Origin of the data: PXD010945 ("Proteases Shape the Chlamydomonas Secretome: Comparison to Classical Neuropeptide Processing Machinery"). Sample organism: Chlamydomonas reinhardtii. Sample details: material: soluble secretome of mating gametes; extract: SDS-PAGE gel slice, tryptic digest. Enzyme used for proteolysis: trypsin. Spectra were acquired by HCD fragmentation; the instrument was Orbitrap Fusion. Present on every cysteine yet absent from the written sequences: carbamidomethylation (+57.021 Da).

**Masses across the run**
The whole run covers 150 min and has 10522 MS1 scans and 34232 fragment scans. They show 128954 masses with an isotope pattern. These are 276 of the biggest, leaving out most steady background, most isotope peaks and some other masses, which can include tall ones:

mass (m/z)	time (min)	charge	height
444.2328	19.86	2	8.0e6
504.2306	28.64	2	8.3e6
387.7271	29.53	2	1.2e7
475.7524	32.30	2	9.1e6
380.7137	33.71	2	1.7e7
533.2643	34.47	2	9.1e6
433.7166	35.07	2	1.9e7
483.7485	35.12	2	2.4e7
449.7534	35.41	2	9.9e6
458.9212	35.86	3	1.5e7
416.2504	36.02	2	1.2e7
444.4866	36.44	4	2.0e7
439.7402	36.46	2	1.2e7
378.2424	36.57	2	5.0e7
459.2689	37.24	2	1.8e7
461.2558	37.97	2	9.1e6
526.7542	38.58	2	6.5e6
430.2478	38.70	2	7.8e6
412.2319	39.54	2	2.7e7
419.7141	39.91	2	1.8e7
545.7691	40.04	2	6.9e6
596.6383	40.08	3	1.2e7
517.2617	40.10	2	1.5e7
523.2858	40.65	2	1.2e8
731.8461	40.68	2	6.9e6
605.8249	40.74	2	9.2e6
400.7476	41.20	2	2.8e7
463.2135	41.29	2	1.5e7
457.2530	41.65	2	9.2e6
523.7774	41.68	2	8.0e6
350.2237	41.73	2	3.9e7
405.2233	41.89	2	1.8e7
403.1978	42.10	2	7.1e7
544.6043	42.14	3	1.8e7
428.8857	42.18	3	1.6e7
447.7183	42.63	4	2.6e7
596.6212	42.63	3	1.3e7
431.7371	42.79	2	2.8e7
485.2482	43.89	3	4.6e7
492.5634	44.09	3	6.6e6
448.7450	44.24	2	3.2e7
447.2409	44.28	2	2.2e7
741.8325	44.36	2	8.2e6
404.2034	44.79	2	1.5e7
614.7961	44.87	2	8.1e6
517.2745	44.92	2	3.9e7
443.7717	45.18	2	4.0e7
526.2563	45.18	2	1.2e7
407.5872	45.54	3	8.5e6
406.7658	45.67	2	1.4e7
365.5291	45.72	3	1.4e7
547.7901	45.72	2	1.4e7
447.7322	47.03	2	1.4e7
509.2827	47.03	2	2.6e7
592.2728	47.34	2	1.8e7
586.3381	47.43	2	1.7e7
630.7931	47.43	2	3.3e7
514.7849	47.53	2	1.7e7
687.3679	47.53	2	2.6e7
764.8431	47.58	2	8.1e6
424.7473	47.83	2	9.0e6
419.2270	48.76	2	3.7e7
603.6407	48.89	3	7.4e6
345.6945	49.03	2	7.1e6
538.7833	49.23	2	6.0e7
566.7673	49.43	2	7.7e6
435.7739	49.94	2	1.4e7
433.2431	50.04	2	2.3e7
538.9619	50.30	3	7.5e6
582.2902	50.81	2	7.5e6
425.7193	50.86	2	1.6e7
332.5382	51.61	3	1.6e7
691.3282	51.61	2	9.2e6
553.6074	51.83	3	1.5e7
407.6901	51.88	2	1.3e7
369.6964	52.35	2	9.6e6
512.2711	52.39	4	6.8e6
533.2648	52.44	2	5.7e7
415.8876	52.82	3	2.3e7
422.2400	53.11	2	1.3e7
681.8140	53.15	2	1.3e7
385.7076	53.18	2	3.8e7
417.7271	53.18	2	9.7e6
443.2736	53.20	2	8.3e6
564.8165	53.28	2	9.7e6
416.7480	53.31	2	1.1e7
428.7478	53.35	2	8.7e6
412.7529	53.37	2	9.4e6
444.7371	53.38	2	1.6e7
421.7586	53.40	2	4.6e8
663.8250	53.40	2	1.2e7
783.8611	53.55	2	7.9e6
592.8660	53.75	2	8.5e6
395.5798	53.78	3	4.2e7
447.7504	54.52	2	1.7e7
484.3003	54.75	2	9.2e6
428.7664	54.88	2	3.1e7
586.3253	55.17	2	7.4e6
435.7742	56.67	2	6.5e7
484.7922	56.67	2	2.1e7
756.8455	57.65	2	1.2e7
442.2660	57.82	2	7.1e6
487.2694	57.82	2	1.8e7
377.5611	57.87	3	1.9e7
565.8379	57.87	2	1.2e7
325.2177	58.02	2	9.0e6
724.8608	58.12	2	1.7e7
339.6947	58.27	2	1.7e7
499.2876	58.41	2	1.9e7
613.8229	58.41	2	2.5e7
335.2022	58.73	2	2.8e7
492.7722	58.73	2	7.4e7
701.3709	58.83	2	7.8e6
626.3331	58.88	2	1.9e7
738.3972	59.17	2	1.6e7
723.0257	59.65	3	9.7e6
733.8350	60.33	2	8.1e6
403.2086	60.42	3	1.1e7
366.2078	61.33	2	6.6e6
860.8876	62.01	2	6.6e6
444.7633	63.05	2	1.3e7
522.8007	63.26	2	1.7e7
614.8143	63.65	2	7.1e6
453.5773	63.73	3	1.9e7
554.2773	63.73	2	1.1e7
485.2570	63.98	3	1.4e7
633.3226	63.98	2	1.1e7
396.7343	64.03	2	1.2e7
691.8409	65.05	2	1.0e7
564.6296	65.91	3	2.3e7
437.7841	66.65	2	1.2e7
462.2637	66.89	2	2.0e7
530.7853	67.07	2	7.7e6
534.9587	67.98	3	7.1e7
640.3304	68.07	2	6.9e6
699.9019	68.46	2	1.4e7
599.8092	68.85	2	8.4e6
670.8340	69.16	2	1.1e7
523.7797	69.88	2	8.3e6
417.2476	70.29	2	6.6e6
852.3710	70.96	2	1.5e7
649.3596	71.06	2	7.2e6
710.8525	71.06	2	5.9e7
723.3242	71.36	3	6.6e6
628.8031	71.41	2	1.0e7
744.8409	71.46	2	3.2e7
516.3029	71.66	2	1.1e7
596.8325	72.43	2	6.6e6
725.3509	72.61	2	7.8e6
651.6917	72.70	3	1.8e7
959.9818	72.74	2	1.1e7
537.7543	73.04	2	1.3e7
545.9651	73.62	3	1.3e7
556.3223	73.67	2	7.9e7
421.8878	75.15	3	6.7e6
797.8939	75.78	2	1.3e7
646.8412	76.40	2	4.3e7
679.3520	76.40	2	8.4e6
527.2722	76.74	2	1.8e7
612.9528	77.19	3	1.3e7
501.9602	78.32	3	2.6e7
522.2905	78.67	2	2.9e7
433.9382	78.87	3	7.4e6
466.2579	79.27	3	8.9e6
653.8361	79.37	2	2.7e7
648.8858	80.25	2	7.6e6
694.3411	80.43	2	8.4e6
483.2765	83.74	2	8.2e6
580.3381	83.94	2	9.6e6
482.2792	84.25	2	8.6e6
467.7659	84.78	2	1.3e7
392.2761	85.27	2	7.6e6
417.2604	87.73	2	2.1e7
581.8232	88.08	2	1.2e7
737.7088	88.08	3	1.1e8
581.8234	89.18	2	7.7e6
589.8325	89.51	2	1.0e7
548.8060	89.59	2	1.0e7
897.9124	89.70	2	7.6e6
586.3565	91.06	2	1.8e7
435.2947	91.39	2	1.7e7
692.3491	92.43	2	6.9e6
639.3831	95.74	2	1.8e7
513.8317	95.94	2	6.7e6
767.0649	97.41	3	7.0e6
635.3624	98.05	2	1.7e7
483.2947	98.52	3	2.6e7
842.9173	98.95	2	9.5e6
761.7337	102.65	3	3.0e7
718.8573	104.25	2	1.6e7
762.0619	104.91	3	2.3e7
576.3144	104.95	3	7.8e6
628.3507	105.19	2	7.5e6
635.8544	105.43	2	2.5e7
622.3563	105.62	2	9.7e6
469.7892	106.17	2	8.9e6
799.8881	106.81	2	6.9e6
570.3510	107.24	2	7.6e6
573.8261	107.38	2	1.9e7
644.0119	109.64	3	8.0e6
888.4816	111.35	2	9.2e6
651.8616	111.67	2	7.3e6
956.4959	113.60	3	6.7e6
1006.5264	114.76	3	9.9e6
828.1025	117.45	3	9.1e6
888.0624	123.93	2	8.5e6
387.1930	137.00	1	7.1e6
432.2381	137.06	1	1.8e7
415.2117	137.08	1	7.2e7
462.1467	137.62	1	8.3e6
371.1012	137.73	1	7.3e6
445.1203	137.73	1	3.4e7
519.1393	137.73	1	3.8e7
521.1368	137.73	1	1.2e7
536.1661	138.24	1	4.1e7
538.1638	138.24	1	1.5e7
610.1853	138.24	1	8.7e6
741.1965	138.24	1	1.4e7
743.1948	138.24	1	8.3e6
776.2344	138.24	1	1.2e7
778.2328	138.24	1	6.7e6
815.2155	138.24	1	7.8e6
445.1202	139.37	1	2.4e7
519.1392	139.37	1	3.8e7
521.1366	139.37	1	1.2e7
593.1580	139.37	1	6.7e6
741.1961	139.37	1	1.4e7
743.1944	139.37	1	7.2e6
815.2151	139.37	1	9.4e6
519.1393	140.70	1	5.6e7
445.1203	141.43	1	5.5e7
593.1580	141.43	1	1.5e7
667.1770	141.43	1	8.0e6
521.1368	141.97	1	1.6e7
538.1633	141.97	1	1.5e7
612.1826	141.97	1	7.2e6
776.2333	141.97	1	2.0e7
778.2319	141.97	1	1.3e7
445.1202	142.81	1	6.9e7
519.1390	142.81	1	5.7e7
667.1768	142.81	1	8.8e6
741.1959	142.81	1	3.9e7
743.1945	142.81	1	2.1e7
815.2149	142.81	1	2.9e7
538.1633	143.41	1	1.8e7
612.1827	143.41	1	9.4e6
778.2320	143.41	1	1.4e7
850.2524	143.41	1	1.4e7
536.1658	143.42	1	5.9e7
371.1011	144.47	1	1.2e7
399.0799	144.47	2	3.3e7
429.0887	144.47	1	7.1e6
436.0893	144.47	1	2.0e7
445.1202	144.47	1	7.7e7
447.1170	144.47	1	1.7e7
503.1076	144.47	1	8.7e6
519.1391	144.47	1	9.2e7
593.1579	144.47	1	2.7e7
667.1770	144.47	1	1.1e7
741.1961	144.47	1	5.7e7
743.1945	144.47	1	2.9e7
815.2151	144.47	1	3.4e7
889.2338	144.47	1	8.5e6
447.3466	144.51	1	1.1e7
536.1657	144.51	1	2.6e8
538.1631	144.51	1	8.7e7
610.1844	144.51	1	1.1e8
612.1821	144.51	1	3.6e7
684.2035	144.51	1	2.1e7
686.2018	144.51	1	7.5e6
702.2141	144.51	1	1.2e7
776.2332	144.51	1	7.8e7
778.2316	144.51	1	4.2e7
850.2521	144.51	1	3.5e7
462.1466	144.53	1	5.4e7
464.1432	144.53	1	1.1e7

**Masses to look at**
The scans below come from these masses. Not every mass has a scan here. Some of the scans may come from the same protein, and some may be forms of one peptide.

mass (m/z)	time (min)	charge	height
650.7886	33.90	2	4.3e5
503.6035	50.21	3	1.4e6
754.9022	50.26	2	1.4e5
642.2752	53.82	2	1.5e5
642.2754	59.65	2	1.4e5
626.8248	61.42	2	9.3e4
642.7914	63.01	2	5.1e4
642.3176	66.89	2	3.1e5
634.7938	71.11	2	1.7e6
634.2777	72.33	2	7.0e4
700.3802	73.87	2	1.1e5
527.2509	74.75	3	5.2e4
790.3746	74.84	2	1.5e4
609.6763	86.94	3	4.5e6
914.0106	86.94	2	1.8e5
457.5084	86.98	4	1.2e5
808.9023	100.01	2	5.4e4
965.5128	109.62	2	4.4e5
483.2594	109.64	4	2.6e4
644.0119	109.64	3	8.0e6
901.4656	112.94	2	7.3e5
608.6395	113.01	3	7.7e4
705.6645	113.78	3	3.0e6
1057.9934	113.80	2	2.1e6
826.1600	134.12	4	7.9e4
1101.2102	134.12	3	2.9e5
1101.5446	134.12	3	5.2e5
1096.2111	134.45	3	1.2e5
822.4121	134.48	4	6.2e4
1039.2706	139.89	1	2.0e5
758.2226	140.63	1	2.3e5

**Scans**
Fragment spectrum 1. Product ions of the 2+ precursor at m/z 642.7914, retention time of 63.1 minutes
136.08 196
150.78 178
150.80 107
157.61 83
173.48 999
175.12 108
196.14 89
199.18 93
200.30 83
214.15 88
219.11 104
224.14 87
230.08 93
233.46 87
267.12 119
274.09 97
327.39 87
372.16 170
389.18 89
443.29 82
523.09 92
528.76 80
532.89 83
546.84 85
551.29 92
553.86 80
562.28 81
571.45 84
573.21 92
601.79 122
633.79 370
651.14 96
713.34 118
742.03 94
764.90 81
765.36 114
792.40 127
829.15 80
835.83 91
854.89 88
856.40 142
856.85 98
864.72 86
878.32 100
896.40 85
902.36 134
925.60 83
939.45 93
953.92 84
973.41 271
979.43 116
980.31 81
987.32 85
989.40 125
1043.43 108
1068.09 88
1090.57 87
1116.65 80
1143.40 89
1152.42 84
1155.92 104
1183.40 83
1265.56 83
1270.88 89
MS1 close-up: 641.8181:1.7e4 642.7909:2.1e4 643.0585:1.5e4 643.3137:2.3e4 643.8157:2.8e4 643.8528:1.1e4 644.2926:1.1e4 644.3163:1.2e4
ID: QLM(+15.99)MSMAEATR
Estimated probability: 0.90
Protein: a variant or close relative of Sedoheptulose-1,7-bisphosphatase, chloroplastic (CSBP, P46284)
Matched peaks:
y_1: 175.12
a_2: 214.15
b_2-H2O: 224.14
b_3-NH3: 372.16
precursor-H2O++: 633.79
y_7: 765.36
y_8: 896.40
y_9-CH4SO: 979.43
y_9: 1043.43

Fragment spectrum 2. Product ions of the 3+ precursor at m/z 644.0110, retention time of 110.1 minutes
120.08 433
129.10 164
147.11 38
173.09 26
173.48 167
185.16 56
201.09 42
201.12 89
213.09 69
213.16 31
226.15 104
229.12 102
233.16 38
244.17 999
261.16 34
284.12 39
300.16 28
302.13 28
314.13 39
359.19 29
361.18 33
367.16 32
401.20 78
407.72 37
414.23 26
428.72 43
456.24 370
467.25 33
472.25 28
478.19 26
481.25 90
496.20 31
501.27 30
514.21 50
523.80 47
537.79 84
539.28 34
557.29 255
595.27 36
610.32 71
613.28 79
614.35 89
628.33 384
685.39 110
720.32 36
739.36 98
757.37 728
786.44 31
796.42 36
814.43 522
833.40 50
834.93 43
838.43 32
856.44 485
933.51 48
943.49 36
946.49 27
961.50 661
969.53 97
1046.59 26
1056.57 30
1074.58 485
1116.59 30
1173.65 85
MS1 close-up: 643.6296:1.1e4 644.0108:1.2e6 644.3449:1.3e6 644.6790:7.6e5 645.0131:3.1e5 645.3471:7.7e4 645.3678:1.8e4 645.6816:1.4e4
ID: KIGDSLAEFLVEATPDPK
Estimated probability: 0.99
Protein: Sedoheptulose-1,7-bisphosphatase, chloroplastic (CSBP, P46284)
Matched peaks:
imm(F): 120.08
y_1-H2O: 129.10
y_1: 147.11
int AT: 173.09
int LV-CO: 185.16
int AE: 201.09
int SL: 201.12
int PD: 213.09
int LV: 213.16
y_2-H2O: 226.15
int VE: 229.12
int FL-CO: 233.16
y_2: 244.17
int FL: 261.16
int EAT-H2O: 284.12
int VEA: 300.16
int EAT: 302.13
int TPD: 314.13
y_3: 359.19
int SLAE: 401.20
b_8++: 407.72
b_4: 414.23
y_8++: 428.72
y_4: 456.24
b_9-H2O++: 472.25
b_9++: 481.25
b_5: 501.27
b_10++: 537.79
y_5-H2O: 539.28
y_5: 557.29
y_6-H2O: 610.32
b_6: 614.35
y_6: 628.33
b_7: 685.39
y_7-H2O: 739.36
y_7: 757.37
a_8: 786.44
b_8-H2O: 796.42
b_8: 814.43
b_16-H2O++: 834.93
y_8-H2O: 838.43
y_8: 856.44
a_9: 933.51
b_9-H2O: 943.49
b_9: 961.50
y_9: 969.53
a_10: 1046.59
b_10-H2O: 1056.57
b_10: 1074.58
y_10: 1116.59
b_11: 1173.65

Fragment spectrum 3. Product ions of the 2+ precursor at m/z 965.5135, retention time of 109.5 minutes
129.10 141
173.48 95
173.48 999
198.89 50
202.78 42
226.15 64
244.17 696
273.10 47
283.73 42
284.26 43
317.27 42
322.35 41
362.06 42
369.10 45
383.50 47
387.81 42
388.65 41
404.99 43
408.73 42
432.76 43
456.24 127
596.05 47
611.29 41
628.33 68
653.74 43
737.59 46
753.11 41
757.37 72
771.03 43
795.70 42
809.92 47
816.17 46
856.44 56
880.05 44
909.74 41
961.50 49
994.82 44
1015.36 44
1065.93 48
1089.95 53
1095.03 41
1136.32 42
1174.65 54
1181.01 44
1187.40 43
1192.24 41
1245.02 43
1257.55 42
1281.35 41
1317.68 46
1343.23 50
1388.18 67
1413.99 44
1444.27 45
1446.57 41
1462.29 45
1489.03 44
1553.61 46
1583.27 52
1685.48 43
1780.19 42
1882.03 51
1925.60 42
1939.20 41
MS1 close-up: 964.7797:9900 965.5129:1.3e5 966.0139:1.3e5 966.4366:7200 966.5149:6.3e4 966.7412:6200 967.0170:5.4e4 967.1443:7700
Same neutral mass as scan 2, at another charge. Recurring here: scan 2's b_9, y_2, y_4, y_6, y_7 and y_8.
ID: KIGDSLAEFLVEATPDPK
Estimated probability: 0.90
Protein: Sedoheptulose-1,7-bisphosphatase, chloroplastic (CSBP, P46284)
Matched peaks:
y_1-H2O: 129.10
y_2-H2O: 226.15
y_2: 244.17
y_4: 456.24
y_6: 628.33
y_7: 757.37
y_8: 856.44
b_9: 961.50

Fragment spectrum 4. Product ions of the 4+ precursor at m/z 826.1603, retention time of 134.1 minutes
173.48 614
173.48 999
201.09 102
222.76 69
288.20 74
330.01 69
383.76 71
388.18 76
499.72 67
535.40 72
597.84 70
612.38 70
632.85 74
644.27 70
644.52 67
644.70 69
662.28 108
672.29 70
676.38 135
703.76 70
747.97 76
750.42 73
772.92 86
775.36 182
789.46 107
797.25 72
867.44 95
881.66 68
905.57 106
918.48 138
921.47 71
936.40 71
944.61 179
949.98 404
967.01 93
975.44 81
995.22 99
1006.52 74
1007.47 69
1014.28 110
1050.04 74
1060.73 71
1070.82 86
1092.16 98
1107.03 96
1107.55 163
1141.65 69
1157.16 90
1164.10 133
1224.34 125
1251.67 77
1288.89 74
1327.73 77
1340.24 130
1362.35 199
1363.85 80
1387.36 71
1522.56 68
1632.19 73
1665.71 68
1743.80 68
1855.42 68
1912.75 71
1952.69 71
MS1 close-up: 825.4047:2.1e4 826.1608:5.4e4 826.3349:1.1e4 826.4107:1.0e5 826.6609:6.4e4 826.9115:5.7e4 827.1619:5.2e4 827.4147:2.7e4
ID: QAFDEAIAELDSLGEESYKDSTLIM(+15.99)QLLR
Estimated probability: 0.90
Protein: 14-3-3-like protein (P52908)
Matched peaks:
y_2: 288.20
y_5-CH4SO: 612.38
b_6-H2O: 644.27
b_6: 662.28
y_5: 676.38
b_7: 775.36
y_6: 789.46
y_15++: 921.47
y_16++: 949.98
b_9: 975.44
y_17++: 1006.52
y_18++: 1050.04
y_19++: 1107.55
y_10-CH4SO: 1141.65
y_20++: 1164.10

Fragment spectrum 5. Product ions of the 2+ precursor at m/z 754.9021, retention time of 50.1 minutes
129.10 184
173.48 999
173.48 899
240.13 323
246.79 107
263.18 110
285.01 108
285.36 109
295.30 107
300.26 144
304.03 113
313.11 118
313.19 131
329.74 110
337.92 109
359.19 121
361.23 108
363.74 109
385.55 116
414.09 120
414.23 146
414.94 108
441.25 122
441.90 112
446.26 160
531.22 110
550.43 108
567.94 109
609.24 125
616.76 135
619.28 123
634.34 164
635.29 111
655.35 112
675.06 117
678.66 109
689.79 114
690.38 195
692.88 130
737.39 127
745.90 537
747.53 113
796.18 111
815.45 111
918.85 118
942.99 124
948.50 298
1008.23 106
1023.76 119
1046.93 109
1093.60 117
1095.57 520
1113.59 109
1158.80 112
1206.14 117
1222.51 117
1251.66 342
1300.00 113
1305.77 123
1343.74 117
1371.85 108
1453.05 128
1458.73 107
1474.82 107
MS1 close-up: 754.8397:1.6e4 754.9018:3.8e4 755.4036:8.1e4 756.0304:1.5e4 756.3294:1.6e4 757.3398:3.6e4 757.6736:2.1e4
ID: EKGVFTNVTSPTTK
Estimated probability: 0.90
Protein: a variant or close relative of Sedoheptulose-1,7-bisphosphatase, chloroplastic (CSBP, P46284)
Matched peaks:
y_1-H2O: 129.10
b_2-H2O: 240.13
b_4: 414.23
y_4: 446.26
y_6: 634.34
y_13++: 690.38
precursor-H2O++: 745.90
y_9: 948.50
y_10: 1095.57
y_12: 1251.66

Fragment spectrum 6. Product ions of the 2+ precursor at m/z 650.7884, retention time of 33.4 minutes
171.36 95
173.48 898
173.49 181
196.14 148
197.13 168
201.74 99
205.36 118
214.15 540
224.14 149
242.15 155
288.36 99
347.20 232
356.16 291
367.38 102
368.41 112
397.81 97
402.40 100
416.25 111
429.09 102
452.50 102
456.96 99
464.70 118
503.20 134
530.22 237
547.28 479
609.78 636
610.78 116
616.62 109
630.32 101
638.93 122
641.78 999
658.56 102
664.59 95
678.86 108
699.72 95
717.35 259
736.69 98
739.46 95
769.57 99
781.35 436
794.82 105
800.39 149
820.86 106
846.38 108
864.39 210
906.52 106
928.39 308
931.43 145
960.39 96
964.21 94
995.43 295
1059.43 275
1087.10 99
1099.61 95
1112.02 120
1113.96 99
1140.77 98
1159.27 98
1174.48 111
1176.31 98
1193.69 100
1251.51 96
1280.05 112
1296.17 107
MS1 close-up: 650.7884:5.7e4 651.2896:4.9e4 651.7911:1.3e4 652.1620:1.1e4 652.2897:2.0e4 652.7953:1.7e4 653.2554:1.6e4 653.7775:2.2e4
ID: QLMM(+15.99)SM(+15.99)AEATR
Estimated probability: 0.99
Protein: a variant or close relative of Sedoheptulose-1,7-bisphosphatase, chloroplastic (CSBP, P46284)
Matched peaks:
a_2: 214.15
b_2-H2O: 224.14
b_2: 242.15
y_3: 347.20
b_3-NH3: 356.16
y_8++: 464.70
b_4-NH3: 503.20
y_9++: 530.22
y_5: 547.28
y_6-CH4SO: 630.32
precursor-H2O++: 641.78
y_7-CH4SO: 717.35
y_7: 781.35
y_8-CH4SO: 864.39
y_8: 928.39
y_9-CH4SO: 995.43
y_9: 1059.43

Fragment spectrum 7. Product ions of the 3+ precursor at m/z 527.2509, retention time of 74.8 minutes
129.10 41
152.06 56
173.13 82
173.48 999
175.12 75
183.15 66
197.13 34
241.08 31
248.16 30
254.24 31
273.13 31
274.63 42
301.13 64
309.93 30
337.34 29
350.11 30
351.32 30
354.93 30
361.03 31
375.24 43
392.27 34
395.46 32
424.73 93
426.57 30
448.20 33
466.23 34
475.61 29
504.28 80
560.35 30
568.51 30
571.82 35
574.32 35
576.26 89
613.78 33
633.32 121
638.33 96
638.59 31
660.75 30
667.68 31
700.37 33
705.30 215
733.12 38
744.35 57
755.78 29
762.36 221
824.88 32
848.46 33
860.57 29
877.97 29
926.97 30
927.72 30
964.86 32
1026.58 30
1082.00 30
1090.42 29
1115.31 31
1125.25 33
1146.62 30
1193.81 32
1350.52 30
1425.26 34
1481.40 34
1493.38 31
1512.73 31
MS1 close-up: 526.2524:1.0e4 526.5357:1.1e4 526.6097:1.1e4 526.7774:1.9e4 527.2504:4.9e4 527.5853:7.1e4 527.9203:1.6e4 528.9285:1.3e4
ID: HYFQELEEESLR
Estimated probability: 0.99
Protein: Uncharacterized protein (CHLRE_06g262250v5, A8HXA2)
Matched peaks:
y_1: 175.12
a_2: 273.13
b_2: 301.13
y_3: 375.24
b_3: 448.20
y_4: 504.28
b_4: 576.26
y_5: 633.32
b_5: 705.30
y_6-H2O: 744.35
y_6: 762.36

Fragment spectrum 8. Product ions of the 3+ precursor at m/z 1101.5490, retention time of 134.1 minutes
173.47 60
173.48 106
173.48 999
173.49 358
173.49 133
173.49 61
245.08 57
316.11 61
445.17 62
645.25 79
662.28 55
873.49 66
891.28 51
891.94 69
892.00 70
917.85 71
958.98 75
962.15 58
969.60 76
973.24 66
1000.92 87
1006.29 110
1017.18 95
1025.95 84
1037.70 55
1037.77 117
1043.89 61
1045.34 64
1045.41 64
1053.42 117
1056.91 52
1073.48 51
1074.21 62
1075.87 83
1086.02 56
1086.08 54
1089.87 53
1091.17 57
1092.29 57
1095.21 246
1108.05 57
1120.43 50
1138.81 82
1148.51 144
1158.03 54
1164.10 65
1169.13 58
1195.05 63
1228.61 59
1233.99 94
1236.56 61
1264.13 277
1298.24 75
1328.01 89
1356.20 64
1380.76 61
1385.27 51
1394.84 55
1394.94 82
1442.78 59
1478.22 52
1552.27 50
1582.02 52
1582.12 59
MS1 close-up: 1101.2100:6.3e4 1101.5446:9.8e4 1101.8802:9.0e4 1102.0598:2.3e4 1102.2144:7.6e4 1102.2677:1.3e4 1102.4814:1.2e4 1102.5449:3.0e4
ID: QAFDEAIAELDSLGEESYKDSTLIM(+15.99)QLLR at M+1
Estimated probability: 0.60
Next best: something else (0.40)
Protein: 14-3-3-like protein (P52908), if the peptide is right
Matched peaks:
b_4-NH3: 445.17
b_6-NH3: 645.25
b_6: 662.28
precursor-H2O+++: 1095.21
y_20++: 1164.10
y_21++: 1228.61
y_22++: 1264.13
y_24++: 1356.20
y_26++: 1478.22

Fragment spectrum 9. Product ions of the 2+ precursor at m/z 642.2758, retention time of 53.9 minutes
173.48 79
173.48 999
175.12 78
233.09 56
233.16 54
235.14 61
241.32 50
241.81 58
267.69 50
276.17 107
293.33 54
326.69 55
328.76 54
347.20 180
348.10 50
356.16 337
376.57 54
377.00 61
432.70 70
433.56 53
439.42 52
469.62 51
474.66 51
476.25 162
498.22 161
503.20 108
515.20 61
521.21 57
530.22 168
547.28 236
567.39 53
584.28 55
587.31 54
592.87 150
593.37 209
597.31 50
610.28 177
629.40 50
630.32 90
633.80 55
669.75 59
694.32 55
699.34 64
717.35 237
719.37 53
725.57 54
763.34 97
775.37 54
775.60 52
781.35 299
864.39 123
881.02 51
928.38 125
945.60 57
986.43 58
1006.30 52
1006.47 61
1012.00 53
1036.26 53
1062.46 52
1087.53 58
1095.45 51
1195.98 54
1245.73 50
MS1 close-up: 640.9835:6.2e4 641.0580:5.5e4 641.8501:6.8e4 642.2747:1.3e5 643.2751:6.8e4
Compared with scan 6, this peptide measures about 17.03 Da lighter. The peaks in common include that scan's y_3, y_5, y_7, y_8 and y_9++.
ID: (-17.03)-QLMM(+15.99)SM(+15.99)AEATR
Estimated probability: 0.99
Protein: a variant or close relative of Sedoheptulose-1,7-bisphosphatase, chloroplastic (CSBP, P46284)
Matched peaks:
y_1: 175.12
y_2: 276.17
y_3: 347.20
b_3: 356.16
y_4: 476.25
y_9-CH4SO++: 498.22
b_4: 503.20
y_9-H2O++: 521.21
y_9++: 530.22
y_5: 547.28
precursor-CH4SO++: 610.28
y_6-CH4SO: 630.32
y_6: 694.32
y_7-CH4SO: 717.35
y_7-H2O: 763.34
y_7: 781.35
y_8-CH4SO: 864.39
y_8: 928.38

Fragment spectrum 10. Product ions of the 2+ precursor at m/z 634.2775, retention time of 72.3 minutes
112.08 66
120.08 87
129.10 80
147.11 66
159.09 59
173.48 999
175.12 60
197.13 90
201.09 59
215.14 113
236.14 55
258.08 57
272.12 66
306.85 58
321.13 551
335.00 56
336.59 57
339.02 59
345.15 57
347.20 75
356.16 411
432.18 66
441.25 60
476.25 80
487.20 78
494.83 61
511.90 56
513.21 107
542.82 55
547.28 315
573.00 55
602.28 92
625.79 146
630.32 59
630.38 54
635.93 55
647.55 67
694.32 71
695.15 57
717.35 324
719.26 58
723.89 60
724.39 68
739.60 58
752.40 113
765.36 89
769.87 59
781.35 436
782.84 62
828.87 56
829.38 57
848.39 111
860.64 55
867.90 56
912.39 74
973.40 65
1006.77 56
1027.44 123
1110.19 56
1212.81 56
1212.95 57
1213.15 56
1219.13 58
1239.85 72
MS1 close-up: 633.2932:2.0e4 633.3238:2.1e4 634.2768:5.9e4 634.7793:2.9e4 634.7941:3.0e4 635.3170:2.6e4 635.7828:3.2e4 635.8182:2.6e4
Against scan 9, this peptide measures about 16.00 Da lighter. Shared peaks include scan 9's b_3, y_1, y_3, y_4, y_5, y_6 and y_7. Moved by the same mass: scan 9's b_4 to 487.20, y_8 to 912.39.
ID: (-17.03)-QLMMSM(+15.99)AEATR
Estimated probability: 0.99
Protein: a variant or close relative of Sedoheptulose-1,7-bisphosphatase, chloroplastic (CSBP, P46284)
Matched peaks:
y_1: 175.12
a_2: 197.13
int AEA: 272.12
y_3: 347.20
b_3: 356.16
y_4: 476.25
b_4: 487.20
y_9-H2O++: 513.21
y_5: 547.28
precursor-CH4SO++: 602.28
y_6-CH4SO: 630.32
y_6: 694.32
y_7-CH4SO: 717.35
y_7: 781.35
y_8-CH4SO: 848.39
y_8: 912.39

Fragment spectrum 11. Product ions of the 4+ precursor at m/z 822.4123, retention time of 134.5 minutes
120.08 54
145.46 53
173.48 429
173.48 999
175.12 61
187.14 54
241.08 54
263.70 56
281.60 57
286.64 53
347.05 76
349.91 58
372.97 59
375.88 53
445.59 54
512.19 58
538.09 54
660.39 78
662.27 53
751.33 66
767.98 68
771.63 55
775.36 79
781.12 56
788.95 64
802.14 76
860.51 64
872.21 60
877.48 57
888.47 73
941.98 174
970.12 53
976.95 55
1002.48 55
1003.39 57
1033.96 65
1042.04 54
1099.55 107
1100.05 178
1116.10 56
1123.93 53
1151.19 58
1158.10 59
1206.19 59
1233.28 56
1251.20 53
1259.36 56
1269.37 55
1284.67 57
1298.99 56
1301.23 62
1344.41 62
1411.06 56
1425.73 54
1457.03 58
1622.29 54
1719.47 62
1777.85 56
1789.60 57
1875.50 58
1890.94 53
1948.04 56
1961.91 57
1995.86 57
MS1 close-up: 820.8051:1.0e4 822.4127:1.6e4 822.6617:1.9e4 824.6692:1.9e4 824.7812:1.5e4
ID: QAFDEAIAELDSLGEESYKDSTLIMQLLR at M+1
Estimated probability: 0.90
Protein: 14-3-3-like protein (P52908)
Matched peaks:
imm(F): 120.08
y_1: 175.12
y_5: 660.39
b_6: 662.27
b_7: 775.36
y_16++: 941.98
y_18++: 1042.04
y_19++: 1099.55
y_19++ isotope: 1100.05

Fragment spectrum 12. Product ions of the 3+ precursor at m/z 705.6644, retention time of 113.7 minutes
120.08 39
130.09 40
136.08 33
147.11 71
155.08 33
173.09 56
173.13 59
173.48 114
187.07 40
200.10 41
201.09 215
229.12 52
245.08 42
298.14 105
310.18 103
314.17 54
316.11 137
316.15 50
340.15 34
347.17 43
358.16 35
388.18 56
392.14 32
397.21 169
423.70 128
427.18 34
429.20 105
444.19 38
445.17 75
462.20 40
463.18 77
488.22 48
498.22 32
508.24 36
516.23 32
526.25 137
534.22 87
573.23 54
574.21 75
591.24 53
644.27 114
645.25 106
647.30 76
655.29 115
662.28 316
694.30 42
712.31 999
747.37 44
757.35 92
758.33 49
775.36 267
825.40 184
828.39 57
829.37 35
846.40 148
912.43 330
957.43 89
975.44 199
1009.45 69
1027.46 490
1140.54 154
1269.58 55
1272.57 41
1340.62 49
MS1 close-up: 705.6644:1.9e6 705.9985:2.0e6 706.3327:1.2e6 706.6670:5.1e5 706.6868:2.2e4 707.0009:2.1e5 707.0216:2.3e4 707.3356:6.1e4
Relative to scan 4, the neutral mass is about 1186.64 Da lighter. Recurring here: that scan's b_6, b_7 and b_9.
ID: QAFDEAIAELDSLGEESYK
Estimated probability: 0.99
Protein: 14-3-3-like protein (P52908)
Matched peaks:
imm(F): 120.08
y_1-NH3: 130.09
imm(Y): 136.08
y_1: 147.11
int EA-CO: 173.09
int GE: 187.07
b_2: 200.10
int EA: 201.09
int LD: 229.12
int DE: 245.08
int LDS-H2O: 298.14
y_2: 310.18
int EAI: 314.17
int DEA: 316.11
int LDS: 316.15
int ELD-H2O: 340.15
b_3: 347.17
int ELD: 358.16
int FDE: 392.14
y_3: 397.21
int DEAI: 429.20
b_4-H2O: 444.19
b_4-NH3: 445.17
b_4: 462.20
int AFDE: 463.18
y_4-H2O: 508.24
y_4: 526.25
b_5-H2O: 573.23
b_5-NH3: 574.21
b_5: 591.24
b_6-H2O: 644.27
b_6-NH3: 645.25
y_5: 655.29
b_6: 662.28
y_6-H2O: 694.30
y_6: 712.31
a_7: 747.37
b_7-H2O: 757.35
b_7-NH3: 758.33
b_7: 775.36
y_7: 825.40
b_8-H2O: 828.39
b_8-NH3: 829.37
b_8: 846.40
y_8: 912.43
b_9-H2O: 957.43
b_9: 975.44
y_9-H2O: 1009.45
y_9: 1027.46
y_10: 1140.54
y_11: 1269.58
b_12-H2O: 1272.57
y_12: 1340.62

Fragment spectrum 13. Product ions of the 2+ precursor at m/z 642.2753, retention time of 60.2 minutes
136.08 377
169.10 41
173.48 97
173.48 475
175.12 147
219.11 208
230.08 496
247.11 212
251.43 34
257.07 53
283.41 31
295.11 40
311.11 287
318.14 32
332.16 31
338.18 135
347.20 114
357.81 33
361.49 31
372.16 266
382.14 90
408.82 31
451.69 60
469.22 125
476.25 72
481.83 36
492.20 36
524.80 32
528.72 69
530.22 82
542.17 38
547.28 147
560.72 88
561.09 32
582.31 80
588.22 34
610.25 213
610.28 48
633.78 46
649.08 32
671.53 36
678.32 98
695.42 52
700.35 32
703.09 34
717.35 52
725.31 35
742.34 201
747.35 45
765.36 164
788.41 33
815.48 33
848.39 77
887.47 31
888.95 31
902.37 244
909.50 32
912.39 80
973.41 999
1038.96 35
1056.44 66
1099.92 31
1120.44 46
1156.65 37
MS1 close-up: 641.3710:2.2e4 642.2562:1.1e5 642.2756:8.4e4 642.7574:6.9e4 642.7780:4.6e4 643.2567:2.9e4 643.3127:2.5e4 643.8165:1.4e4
The same precursor as scan 9, but 6 min later. A modification may sit on another residue here, which would move the fragments between the two sites. Shared peaks include that scan's y_1, y_3, y_4, y_5 and y_9++.
ID: (-17.03)-QLM(+15.99)M(+15.99)SMAEATR
Estimated probability: 0.99
Protein: a variant or close relative of Sedoheptulose-1,7-bisphosphatase, chloroplastic (CSBP, P46284)
Matched peaks:
y_1: 175.12
y_3: 347.20
b_3: 372.16
y_4: 476.25
y_9++: 530.22
y_5: 547.28
b_5-H2O: 588.22
precursor-CH4SO++: 610.28
y_6: 678.32
y_7-H2O: 747.35
y_7: 765.36
y_8-CH4SO: 848.39
y_8: 912.39
Another precursor seems to contribute: YM(+15.99)ACCLMYR, 2+, precursor 642.26. Ions: b_2 311.11, y_2 338.18, b_3 382.14, y_3 469.22, b_4 542.17, y_4 582.31, y_5 742.34, y_6 902.37, y_7 973.41, y_8 1120.44

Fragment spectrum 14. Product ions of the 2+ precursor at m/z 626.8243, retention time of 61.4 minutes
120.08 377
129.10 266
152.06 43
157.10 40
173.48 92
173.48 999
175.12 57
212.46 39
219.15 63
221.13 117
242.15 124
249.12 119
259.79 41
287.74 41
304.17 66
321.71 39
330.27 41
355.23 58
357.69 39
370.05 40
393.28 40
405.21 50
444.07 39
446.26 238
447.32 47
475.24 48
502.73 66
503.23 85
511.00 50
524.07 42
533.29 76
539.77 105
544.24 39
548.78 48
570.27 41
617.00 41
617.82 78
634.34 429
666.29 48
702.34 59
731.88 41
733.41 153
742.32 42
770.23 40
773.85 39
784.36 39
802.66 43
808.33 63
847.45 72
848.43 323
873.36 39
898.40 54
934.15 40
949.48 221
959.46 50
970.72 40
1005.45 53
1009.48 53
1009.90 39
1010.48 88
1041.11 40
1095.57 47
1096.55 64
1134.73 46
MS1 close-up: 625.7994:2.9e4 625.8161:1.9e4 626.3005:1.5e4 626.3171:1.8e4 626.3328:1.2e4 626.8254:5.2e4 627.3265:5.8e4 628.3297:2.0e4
ID: GVFTN(+0.98)VTSPTTK
Estimated probability: 0.99
Protein: a variant or close relative of Sedoheptulose-1,7-bisphosphatase, chloroplastic (CSBP, P46284)
Matched peaks:
imm(F): 120.08
a_2: 129.10
b_2: 157.10
int FT-CO: 221.13
int FT: 249.12
b_3: 304.17
b_4: 405.21
y_4: 446.26
y_9++: 475.24
y_5: 533.29
y_10-H2O++: 539.77
y_10++: 548.78
precursor-H2O++: 617.82
y_6: 634.34
b_7-H2O: 702.34
y_7: 733.41
y_8: 848.43
y_9: 949.48
y_10: 1096.55

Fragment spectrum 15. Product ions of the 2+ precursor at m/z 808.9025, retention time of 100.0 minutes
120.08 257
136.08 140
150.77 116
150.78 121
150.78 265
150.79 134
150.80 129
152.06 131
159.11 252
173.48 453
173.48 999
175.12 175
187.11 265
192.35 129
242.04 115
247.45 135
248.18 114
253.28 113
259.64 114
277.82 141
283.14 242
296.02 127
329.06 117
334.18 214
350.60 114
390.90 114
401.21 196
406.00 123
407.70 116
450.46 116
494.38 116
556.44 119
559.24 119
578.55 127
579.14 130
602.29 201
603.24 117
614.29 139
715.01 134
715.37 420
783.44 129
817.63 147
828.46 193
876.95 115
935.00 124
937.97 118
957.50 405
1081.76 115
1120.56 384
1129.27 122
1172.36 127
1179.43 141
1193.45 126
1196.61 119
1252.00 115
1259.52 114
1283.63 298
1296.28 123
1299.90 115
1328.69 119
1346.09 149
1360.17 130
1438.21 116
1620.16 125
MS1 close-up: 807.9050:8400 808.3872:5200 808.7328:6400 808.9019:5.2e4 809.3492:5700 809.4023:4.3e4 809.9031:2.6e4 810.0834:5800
ID: SVFYYEILNSPER
Estimated probability: 0.99
Protein: 14-3-3-like protein (P52908)
Matched peaks:
imm(F): 120.08
imm(Y): 136.08
a_2: 159.11
y_1: 175.12
b_2: 187.11
b_3: 334.18
y_3: 401.21
y_5: 602.29
int FYYE: 603.24
y_6: 715.37
y_7: 828.46
y_8: 957.50
y_9: 1120.56
y_10: 1283.63

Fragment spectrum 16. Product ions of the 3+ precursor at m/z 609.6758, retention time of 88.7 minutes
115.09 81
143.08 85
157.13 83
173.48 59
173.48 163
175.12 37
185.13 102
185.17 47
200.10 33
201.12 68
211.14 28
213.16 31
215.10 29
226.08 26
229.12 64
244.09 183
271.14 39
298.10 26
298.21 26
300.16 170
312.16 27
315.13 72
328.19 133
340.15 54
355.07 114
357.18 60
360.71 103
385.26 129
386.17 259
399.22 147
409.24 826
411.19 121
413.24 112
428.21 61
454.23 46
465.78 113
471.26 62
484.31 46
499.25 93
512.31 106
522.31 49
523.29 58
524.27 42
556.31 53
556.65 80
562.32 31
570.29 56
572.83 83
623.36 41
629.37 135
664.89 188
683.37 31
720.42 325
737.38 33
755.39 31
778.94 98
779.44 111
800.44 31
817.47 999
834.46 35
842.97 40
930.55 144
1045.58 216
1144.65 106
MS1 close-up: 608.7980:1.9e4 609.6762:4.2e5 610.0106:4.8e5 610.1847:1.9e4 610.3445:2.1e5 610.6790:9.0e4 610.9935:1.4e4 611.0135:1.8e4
ID: AAQDIALVDLPPTHPIR
Estimated probability: 0.99
Protein: 14-3-3-like protein (P52908)
Matched peaks:
a_2: 115.09
b_2: 143.08
int IA-CO: 157.13
y_1: 175.12
int IA: 185.13
int LV-CO: 185.17
int AQ: 200.10
int DI-CO: 201.12
int LP: 211.14
int LV: 213.16
int VD: 215.10
int DI: 229.12
int QD: 244.09
b_3: 271.14
int IAL: 298.21
int DIA: 300.16
int AQD: 315.13
int LVD: 328.19
int QDI: 357.18
y_6++: 360.71
y_3: 385.26
b_4: 386.17
int ALVD: 399.22
y_7++: 409.24
int DIAL: 413.24
int AQDI: 428.21
y_8++: 465.78
a_5: 471.26
b_5: 499.25
y_4: 522.31
y_9++: 523.29
y_15+++: 562.32
b_6: 570.29
y_10++: 572.83
y_5: 623.36
y_11++: 629.37
y_12++: 664.89
b_7: 683.37
y_6: 720.42
y_14++: 778.94
y_14++ isotope: 779.44
y_7-NH3: 800.44
y_7: 817.47
y_15-NH3++: 834.46
y_15++: 842.97
y_8: 930.55
y_9: 1045.58
y_10: 1144.65

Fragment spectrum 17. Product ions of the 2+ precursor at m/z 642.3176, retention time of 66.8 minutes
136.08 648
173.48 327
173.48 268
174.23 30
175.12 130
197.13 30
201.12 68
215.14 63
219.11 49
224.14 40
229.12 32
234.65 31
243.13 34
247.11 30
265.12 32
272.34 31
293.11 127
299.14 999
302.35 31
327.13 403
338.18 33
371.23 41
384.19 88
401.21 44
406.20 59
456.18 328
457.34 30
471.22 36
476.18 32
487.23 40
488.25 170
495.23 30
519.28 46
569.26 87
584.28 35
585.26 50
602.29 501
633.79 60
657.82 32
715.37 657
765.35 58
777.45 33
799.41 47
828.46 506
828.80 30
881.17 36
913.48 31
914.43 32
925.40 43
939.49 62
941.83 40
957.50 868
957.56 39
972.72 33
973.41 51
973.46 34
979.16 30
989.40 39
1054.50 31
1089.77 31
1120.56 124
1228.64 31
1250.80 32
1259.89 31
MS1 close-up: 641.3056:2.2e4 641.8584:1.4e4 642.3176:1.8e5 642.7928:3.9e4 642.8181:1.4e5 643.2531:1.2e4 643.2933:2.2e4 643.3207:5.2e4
Against scan 15, the neutral mass is about 333.17 Da lighter. The peaks in common include scan 15's y_1, y_3, y_5, y_6, y_7, y_8 and y_9.
ID: YYEILNSPER
Estimated probability: 0.99
Protein: 14-3-3-like protein (P52908)
Matched peaks:
imm(Y): 136.08
y_1: 175.12
int EI-CO: 215.14
int EI: 243.13
int YE-CO: 265.12
int YE: 293.11
a_2: 299.14
b_2: 327.13
y_3-NH3: 384.19
y_3: 401.21
int YEI: 406.20
b_3: 456.18
y_4-NH3: 471.22
y_4: 488.25
int YEIL: 519.28
b_4: 569.26
y_5-H2O: 584.28
y_5-NH3: 585.26
y_5: 602.29
y_6: 715.37
y_7: 828.46
y_8-H2O: 939.49
y_8: 957.50
y_9: 1120.56

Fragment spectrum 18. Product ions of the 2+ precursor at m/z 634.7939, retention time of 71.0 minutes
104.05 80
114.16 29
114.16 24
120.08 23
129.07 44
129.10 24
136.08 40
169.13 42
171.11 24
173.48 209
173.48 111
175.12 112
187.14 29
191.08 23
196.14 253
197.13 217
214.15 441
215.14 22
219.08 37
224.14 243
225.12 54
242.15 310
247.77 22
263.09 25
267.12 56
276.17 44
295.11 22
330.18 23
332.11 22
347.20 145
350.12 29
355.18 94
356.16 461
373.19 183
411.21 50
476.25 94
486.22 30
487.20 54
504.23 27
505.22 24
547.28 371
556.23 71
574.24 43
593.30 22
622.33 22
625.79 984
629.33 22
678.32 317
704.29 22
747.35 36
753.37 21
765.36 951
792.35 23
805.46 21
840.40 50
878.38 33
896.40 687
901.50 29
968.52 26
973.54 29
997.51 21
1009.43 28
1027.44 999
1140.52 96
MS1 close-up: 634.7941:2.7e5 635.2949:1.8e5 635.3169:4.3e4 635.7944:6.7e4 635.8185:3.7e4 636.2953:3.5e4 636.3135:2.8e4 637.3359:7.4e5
Compared with scan 1, this peptide measures about 15.99 Da lighter. The peaks in common include scan 1's y_1, y_7 and y_8. Moved by the same mass: scan 1's y_9 to 1027.44.
ID: QLMMSMAEATR
Estimated probability: 0.99
Protein: a variant or close relative of Sedoheptulose-1,7-bisphosphatase, chloroplastic (CSBP, P46284)
Matched peaks:
imm(M): 104.05
y_1: 175.12
int MS-CO: 191.08
a_2: 214.15
int MS: 219.08
b_2-H2O: 224.14
b_2-NH3: 225.12
b_2: 242.15
int MM: 263.09
y_2: 276.17
y_3-NH3: 330.18
int MMS-H2O: 332.11
y_3: 347.20
int MMS: 350.12
b_3-H2O: 355.18
b_3-NH3: 356.16
b_3: 373.19
y_4: 476.25
b_4-H2O: 486.22
b_4-NH3: 487.20
b_4: 504.23
y_9-H2O++: 505.22
y_5: 547.28
b_5-NH3: 574.24
precursor-H2O++: 625.79
y_6: 678.32
b_6-H2O: 704.29
y_7-H2O: 747.35
y_7: 765.36
y_8-H2O: 878.38
y_8: 896.40
y_9-H2O: 1009.43
y_9: 1027.44
y_10: 1140.52

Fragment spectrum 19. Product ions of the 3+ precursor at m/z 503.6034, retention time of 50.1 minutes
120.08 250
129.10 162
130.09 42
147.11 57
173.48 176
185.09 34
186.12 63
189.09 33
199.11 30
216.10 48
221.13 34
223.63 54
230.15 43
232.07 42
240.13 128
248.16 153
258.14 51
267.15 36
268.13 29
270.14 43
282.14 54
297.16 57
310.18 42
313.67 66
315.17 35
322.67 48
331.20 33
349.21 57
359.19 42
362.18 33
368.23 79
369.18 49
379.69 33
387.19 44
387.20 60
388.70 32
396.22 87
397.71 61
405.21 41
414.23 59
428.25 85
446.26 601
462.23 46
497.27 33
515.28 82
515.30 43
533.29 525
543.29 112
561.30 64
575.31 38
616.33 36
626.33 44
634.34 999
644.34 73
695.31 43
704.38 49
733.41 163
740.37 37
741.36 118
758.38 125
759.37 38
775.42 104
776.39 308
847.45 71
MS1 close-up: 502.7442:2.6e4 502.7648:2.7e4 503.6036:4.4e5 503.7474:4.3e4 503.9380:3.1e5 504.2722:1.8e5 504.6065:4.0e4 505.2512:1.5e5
The same neutral mass as scan 5, at another charge and at about the same time. Recurring here: that scan's b_4, y_4 and y_6.
ID: EKGVFTNVTSPTTK
Estimated probability: 0.99
Protein: a variant or close relative of Sedoheptulose-1,7-bisphosphatase, chloroplastic (CSBP, P46284)
Matched peaks:
imm(F): 120.08
y_1-H2O: 129.10
y_1-NH3: 130.09
y_1: 147.11
int SP: 185.09
int KG: 186.12
int TS: 189.09
b_4-NH3++: 199.11
int TN: 216.10
y_4++: 223.63
a_2: 230.15
b_2-H2O: 240.13
y_2: 248.16
b_2: 258.14
y_5++: 267.15
b_3-H2O: 297.16
b_3: 315.17
b_6-H2O++: 322.67
y_3-H2O: 331.20
y_3: 349.21
b_7-H2O++: 379.69
int TSPT: 387.19
b_7++: 388.70
b_4-H2O: 396.22
int GVFT: 405.21
b_4: 414.23
y_4-H2O: 428.25
y_4: 446.26
int VFTN: 462.23
y_5-H2O: 515.28
y_5: 533.29
b_5-H2O: 543.29
b_5: 561.30
y_6-H2O: 616.33
y_12++: 626.33
y_6: 634.34
b_6-H2O: 644.34
y_7: 733.41
b_7-H2O: 758.38
b_7-NH3: 759.37
b_7: 776.39
y_8: 847.45

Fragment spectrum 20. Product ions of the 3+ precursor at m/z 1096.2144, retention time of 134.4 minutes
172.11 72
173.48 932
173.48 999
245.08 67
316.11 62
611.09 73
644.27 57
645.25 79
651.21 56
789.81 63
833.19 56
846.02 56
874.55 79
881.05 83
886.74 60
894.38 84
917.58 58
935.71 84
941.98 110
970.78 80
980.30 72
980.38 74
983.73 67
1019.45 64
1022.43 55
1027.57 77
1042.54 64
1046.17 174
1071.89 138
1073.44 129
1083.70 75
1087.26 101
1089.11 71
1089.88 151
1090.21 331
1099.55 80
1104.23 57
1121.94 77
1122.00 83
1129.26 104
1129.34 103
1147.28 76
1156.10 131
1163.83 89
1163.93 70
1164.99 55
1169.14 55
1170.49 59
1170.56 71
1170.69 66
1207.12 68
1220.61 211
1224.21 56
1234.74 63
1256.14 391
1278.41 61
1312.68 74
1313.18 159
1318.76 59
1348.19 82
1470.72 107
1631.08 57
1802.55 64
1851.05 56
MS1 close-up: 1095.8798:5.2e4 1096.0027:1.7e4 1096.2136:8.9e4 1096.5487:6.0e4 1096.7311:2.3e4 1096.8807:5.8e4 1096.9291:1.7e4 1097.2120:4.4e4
ID: QAFDEAIAELDSLGEESYKDSTLIMQLLR at M+1
Estimated probability: 0.90
Protein: 14-3-3-like protein (P52908)
Matched peaks:
a_2: 172.11
int DEA: 316.11
b_6-H2O: 644.27
b_6-NH3: 645.25
y_16++: 941.98
precursor-H2O+++: 1089.88
precursor-NH3+++: 1090.21
y_19++: 1099.55
y_20++: 1156.10
y_21++: 1220.61
y_22++: 1256.14
y_23++: 1312.68
y_23++ isotope: 1313.18
y_24++: 1348.19

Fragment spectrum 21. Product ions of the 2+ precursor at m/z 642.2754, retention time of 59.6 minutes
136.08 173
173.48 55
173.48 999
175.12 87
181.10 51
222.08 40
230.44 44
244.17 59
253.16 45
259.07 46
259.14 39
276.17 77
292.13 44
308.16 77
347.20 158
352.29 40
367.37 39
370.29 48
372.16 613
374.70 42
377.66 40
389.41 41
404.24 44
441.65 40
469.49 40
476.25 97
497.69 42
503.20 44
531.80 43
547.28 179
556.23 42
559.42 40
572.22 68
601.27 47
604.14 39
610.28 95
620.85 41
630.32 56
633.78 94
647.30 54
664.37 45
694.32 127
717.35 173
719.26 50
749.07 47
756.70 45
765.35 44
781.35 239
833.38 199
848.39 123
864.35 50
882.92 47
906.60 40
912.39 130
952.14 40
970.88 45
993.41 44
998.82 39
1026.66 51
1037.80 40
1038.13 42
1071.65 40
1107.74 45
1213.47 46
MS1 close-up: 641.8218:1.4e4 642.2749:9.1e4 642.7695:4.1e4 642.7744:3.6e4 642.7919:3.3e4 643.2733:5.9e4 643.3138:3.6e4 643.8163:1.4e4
Same precursor as scan 13. A modification may sit on another residue here, which would move the fragments between the two sites. The peaks in common include scan 13's b_3, y_1, y_3, y_4, y_5 and y_8.
ID: (-17.03)-QLM(+15.99)MSM(+15.99)AEATR
Estimated probability: 0.99
Protein: a variant or close relative of Sedoheptulose-1,7-bisphosphatase, chloroplastic (CSBP, P46284)
Matched peaks:
y_1: 175.12
y_2-NH3: 259.14
y_2: 276.17
b_3-CH4SO: 308.16
y_3: 347.20
b_3: 372.16
y_4: 476.25
b_4: 503.20
y_5: 547.28
b_5-H2O: 572.22
precursor-CH4SO++: 610.28
y_6-CH4SO: 630.32
y_6: 694.32
y_7-CH4SO: 717.35
b_6-H2O: 719.26
y_7: 781.35
y_8-CH4SO: 848.39
y_8: 912.39
Another precursor seems to contribute: GAYCWDVDGNK, 2+, precursor 642.77. Ions: b_3 292.13, y_6 647.30, y_7 833.38, y_8 993.41

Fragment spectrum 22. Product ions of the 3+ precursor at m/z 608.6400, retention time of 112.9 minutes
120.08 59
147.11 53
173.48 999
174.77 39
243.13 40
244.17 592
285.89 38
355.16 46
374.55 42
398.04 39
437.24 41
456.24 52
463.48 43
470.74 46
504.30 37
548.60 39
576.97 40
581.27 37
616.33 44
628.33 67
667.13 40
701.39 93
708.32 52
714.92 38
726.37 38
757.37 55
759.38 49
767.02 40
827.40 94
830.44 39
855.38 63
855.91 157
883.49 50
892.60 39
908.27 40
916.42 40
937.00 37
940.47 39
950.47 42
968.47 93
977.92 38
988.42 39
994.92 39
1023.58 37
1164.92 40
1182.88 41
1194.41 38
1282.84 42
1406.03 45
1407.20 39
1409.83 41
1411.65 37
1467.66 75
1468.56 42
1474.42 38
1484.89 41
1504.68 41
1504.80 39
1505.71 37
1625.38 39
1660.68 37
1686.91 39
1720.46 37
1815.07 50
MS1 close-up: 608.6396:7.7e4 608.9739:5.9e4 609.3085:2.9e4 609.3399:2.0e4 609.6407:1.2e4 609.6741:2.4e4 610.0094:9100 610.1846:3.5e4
Relative to scan 2, this peptide measures about 106.11 Da lighter. The peaks in common include scan 2's y_1, y_2, y_4, y_6 and y_7. Moved by the same mass: that scan's b_8 to 708.32 (b_7 here), b_9 to 855.38 (b_8 here), b_10 to 968.47 (b_9 here).
ID: IGDSLAEFLVEATPDPK + a sodium ion in place of a proton (+21.982 Da) (site open)
Estimated probability: 0.90
Protein: Sedoheptulose-1,7-bisphosphatase, chloroplastic (CSBP, P46284)
Matched peaks:
imm(F): 120.08
y_1: 147.11
y_2: 244.17
b_4-H2O: 355.16
y_4: 456.24
y_6: 628.33
b_7: 708.32
y_13++: 726.37
y_7: 757.37
y_15++: 827.40
b_8: 855.38
y_16++: 855.91
a_9: 940.47
b_9: 968.47

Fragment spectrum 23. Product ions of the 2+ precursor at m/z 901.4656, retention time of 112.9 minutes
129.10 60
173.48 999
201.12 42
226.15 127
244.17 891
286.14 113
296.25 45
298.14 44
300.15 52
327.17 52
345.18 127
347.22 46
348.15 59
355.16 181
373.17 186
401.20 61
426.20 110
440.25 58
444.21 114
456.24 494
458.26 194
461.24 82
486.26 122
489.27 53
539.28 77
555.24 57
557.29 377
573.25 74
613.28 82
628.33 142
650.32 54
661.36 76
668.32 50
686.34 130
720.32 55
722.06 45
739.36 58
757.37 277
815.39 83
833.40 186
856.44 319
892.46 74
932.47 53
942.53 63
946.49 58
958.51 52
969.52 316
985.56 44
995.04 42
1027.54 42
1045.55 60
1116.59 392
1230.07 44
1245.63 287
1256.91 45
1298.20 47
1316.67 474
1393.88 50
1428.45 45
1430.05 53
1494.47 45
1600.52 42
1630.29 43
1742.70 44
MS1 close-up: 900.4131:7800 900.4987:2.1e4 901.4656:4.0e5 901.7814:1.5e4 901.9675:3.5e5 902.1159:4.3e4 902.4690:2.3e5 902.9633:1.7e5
Against scan 22, the neutral mass is about 21.98 Da lighter. Recurring here: scan 22's y_2, y_4, y_6 and y_7. Moved by the same mass: scan 22's b_7 to 686.34, b_8 to 833.40, b_9 to 946.49.
ID: IGDSLAEFLVEATPDPK
Estimated probability: 0.99
Protein: Sedoheptulose-1,7-bisphosphatase, chloroplastic (CSBP, P46284)
Matched peaks:
y_1-H2O: 129.10
int SL: 201.12
y_2-H2O: 226.15
y_2: 244.17
b_3: 286.14
int VEA: 300.15
a_4: 345.18
int AEF: 348.15
b_4-H2O: 355.16
b_4: 373.17
int SLAE: 401.20
y_4: 456.24
a_5: 458.26
int LAEF: 461.24
b_5: 486.26
int EFLV: 489.27
b_6-H2O: 539.28
b_6: 557.29
y_6: 628.33
b_7-H2O: 668.32
b_7: 686.34
y_7-H2O: 739.36
y_7: 757.37
b_8-H2O: 815.39
b_8: 833.40
y_8: 856.44
precursor-H2O++: 892.46
b_9: 946.49
y_9: 969.52
b_10-H2O: 1027.54
b_10: 1045.55
y_10: 1116.59
b_12: 1245.63
y_12: 1316.67

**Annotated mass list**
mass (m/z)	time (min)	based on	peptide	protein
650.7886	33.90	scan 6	QLMM(+15.99)SM(+15.99)AEATR	a variant or close relative of CSBP
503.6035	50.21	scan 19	EKGVFTNVTSPTTK	a variant or close relative of CSBP
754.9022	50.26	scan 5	EKGVFTNVTSPTTK	a variant or close relative of CSBP
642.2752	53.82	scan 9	(-17.03)-QLMM(+15.99)SM(+15.99)AEATR	a variant or close relative of CSBP
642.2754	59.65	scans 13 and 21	(-17.03)-QLM(+15.99)M(+15.99)SMAEATR	a variant or close relative of CSBP
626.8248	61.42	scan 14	GVFTN(+0.98)VTSPTTK	a variant or close relative of CSBP
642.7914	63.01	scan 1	QLM(+15.99)MSMAEATR	a variant or close relative of CSBP
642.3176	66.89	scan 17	YYEILNSPER	14-3-3-like protein (P52908)
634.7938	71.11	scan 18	QLMMSMAEATR	a variant or close relative of CSBP
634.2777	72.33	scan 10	(-17.03)-QLMMSM(+15.99)AEATR	a variant or close relative of CSBP
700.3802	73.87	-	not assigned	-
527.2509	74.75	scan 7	HYFQELEEESLR	Uncharacterized protein (A8HXA2)
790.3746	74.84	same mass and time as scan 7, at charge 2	HYFQELEEESLR	Uncharacterized protein (A8HXA2)
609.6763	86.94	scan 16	AAQDIALVDLPPTHPIR	14-3-3-like protein (P52908)
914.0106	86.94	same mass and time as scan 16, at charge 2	AAQDIALVDLPPTHPIR	14-3-3-like protein (P52908)
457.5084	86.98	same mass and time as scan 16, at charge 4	AAQDIALVDLPPTHPIR	14-3-3-like protein (P52908)
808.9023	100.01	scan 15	SVFYYEILNSPER	14-3-3-like protein (P52908)
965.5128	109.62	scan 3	KIGDSLAEFLVEATPDPK	CSBP
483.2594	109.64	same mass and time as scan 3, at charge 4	KIGDSLAEFLVEATPDPK	CSBP
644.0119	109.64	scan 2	KIGDSLAEFLVEATPDPK	CSBP
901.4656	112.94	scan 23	IGDSLAEFLVEATPDPK	CSBP
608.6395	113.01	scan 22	IGDSLAEFLVEATPDPK + a sodium ion in place of a proton (+21.982 Da) (site open)	CSBP
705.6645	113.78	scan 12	QAFDEAIAELDSLGEESYK	14-3-3-like protein (P52908)
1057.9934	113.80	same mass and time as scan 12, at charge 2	QAFDEAIAELDSLGEESYK	14-3-3-like protein (P52908)
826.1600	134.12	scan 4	QAFDEAIAELDSLGEESYKDSTLIM(+15.99)QLLR	14-3-3-like protein (P52908)
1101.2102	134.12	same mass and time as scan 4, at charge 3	QAFDEAIAELDSLGEESYKDSTLIM(+15.99)QLLR	14-3-3-like protein (P52908)
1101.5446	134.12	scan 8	QAFDEAIAELDSLGEESYKDSTLIM(+15.99)QLLR at M+1 (uncertain)	14-3-3-like protein (P52908), if the peptide is right
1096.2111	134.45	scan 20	QAFDEAIAELDSLGEESYKDSTLIMQLLR at M+1	14-3-3-like protein (P52908)
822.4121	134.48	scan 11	QAFDEAIAELDSLGEESYKDSTLIMQLLR at M+1	14-3-3-like protein (P52908)
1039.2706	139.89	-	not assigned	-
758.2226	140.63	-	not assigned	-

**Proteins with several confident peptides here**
- Scans 1, 2, 3, 5, 6, 9, 10, 13, 14, 18, 19, 21, 22 and 23: 5 peptides of Sedoheptulose-1,7-bisphosphatase, chloroplastic (CSBP, P46284) or of its close relatives.
- Scans 4, 11, 12, 15, 16, 17 and 20: 5 peptides of 14-3-3-like protein (P52908). These scans cover residues 157-173, 181-193 and 200-228 of its 259 residues. Scan 8 may belong here too.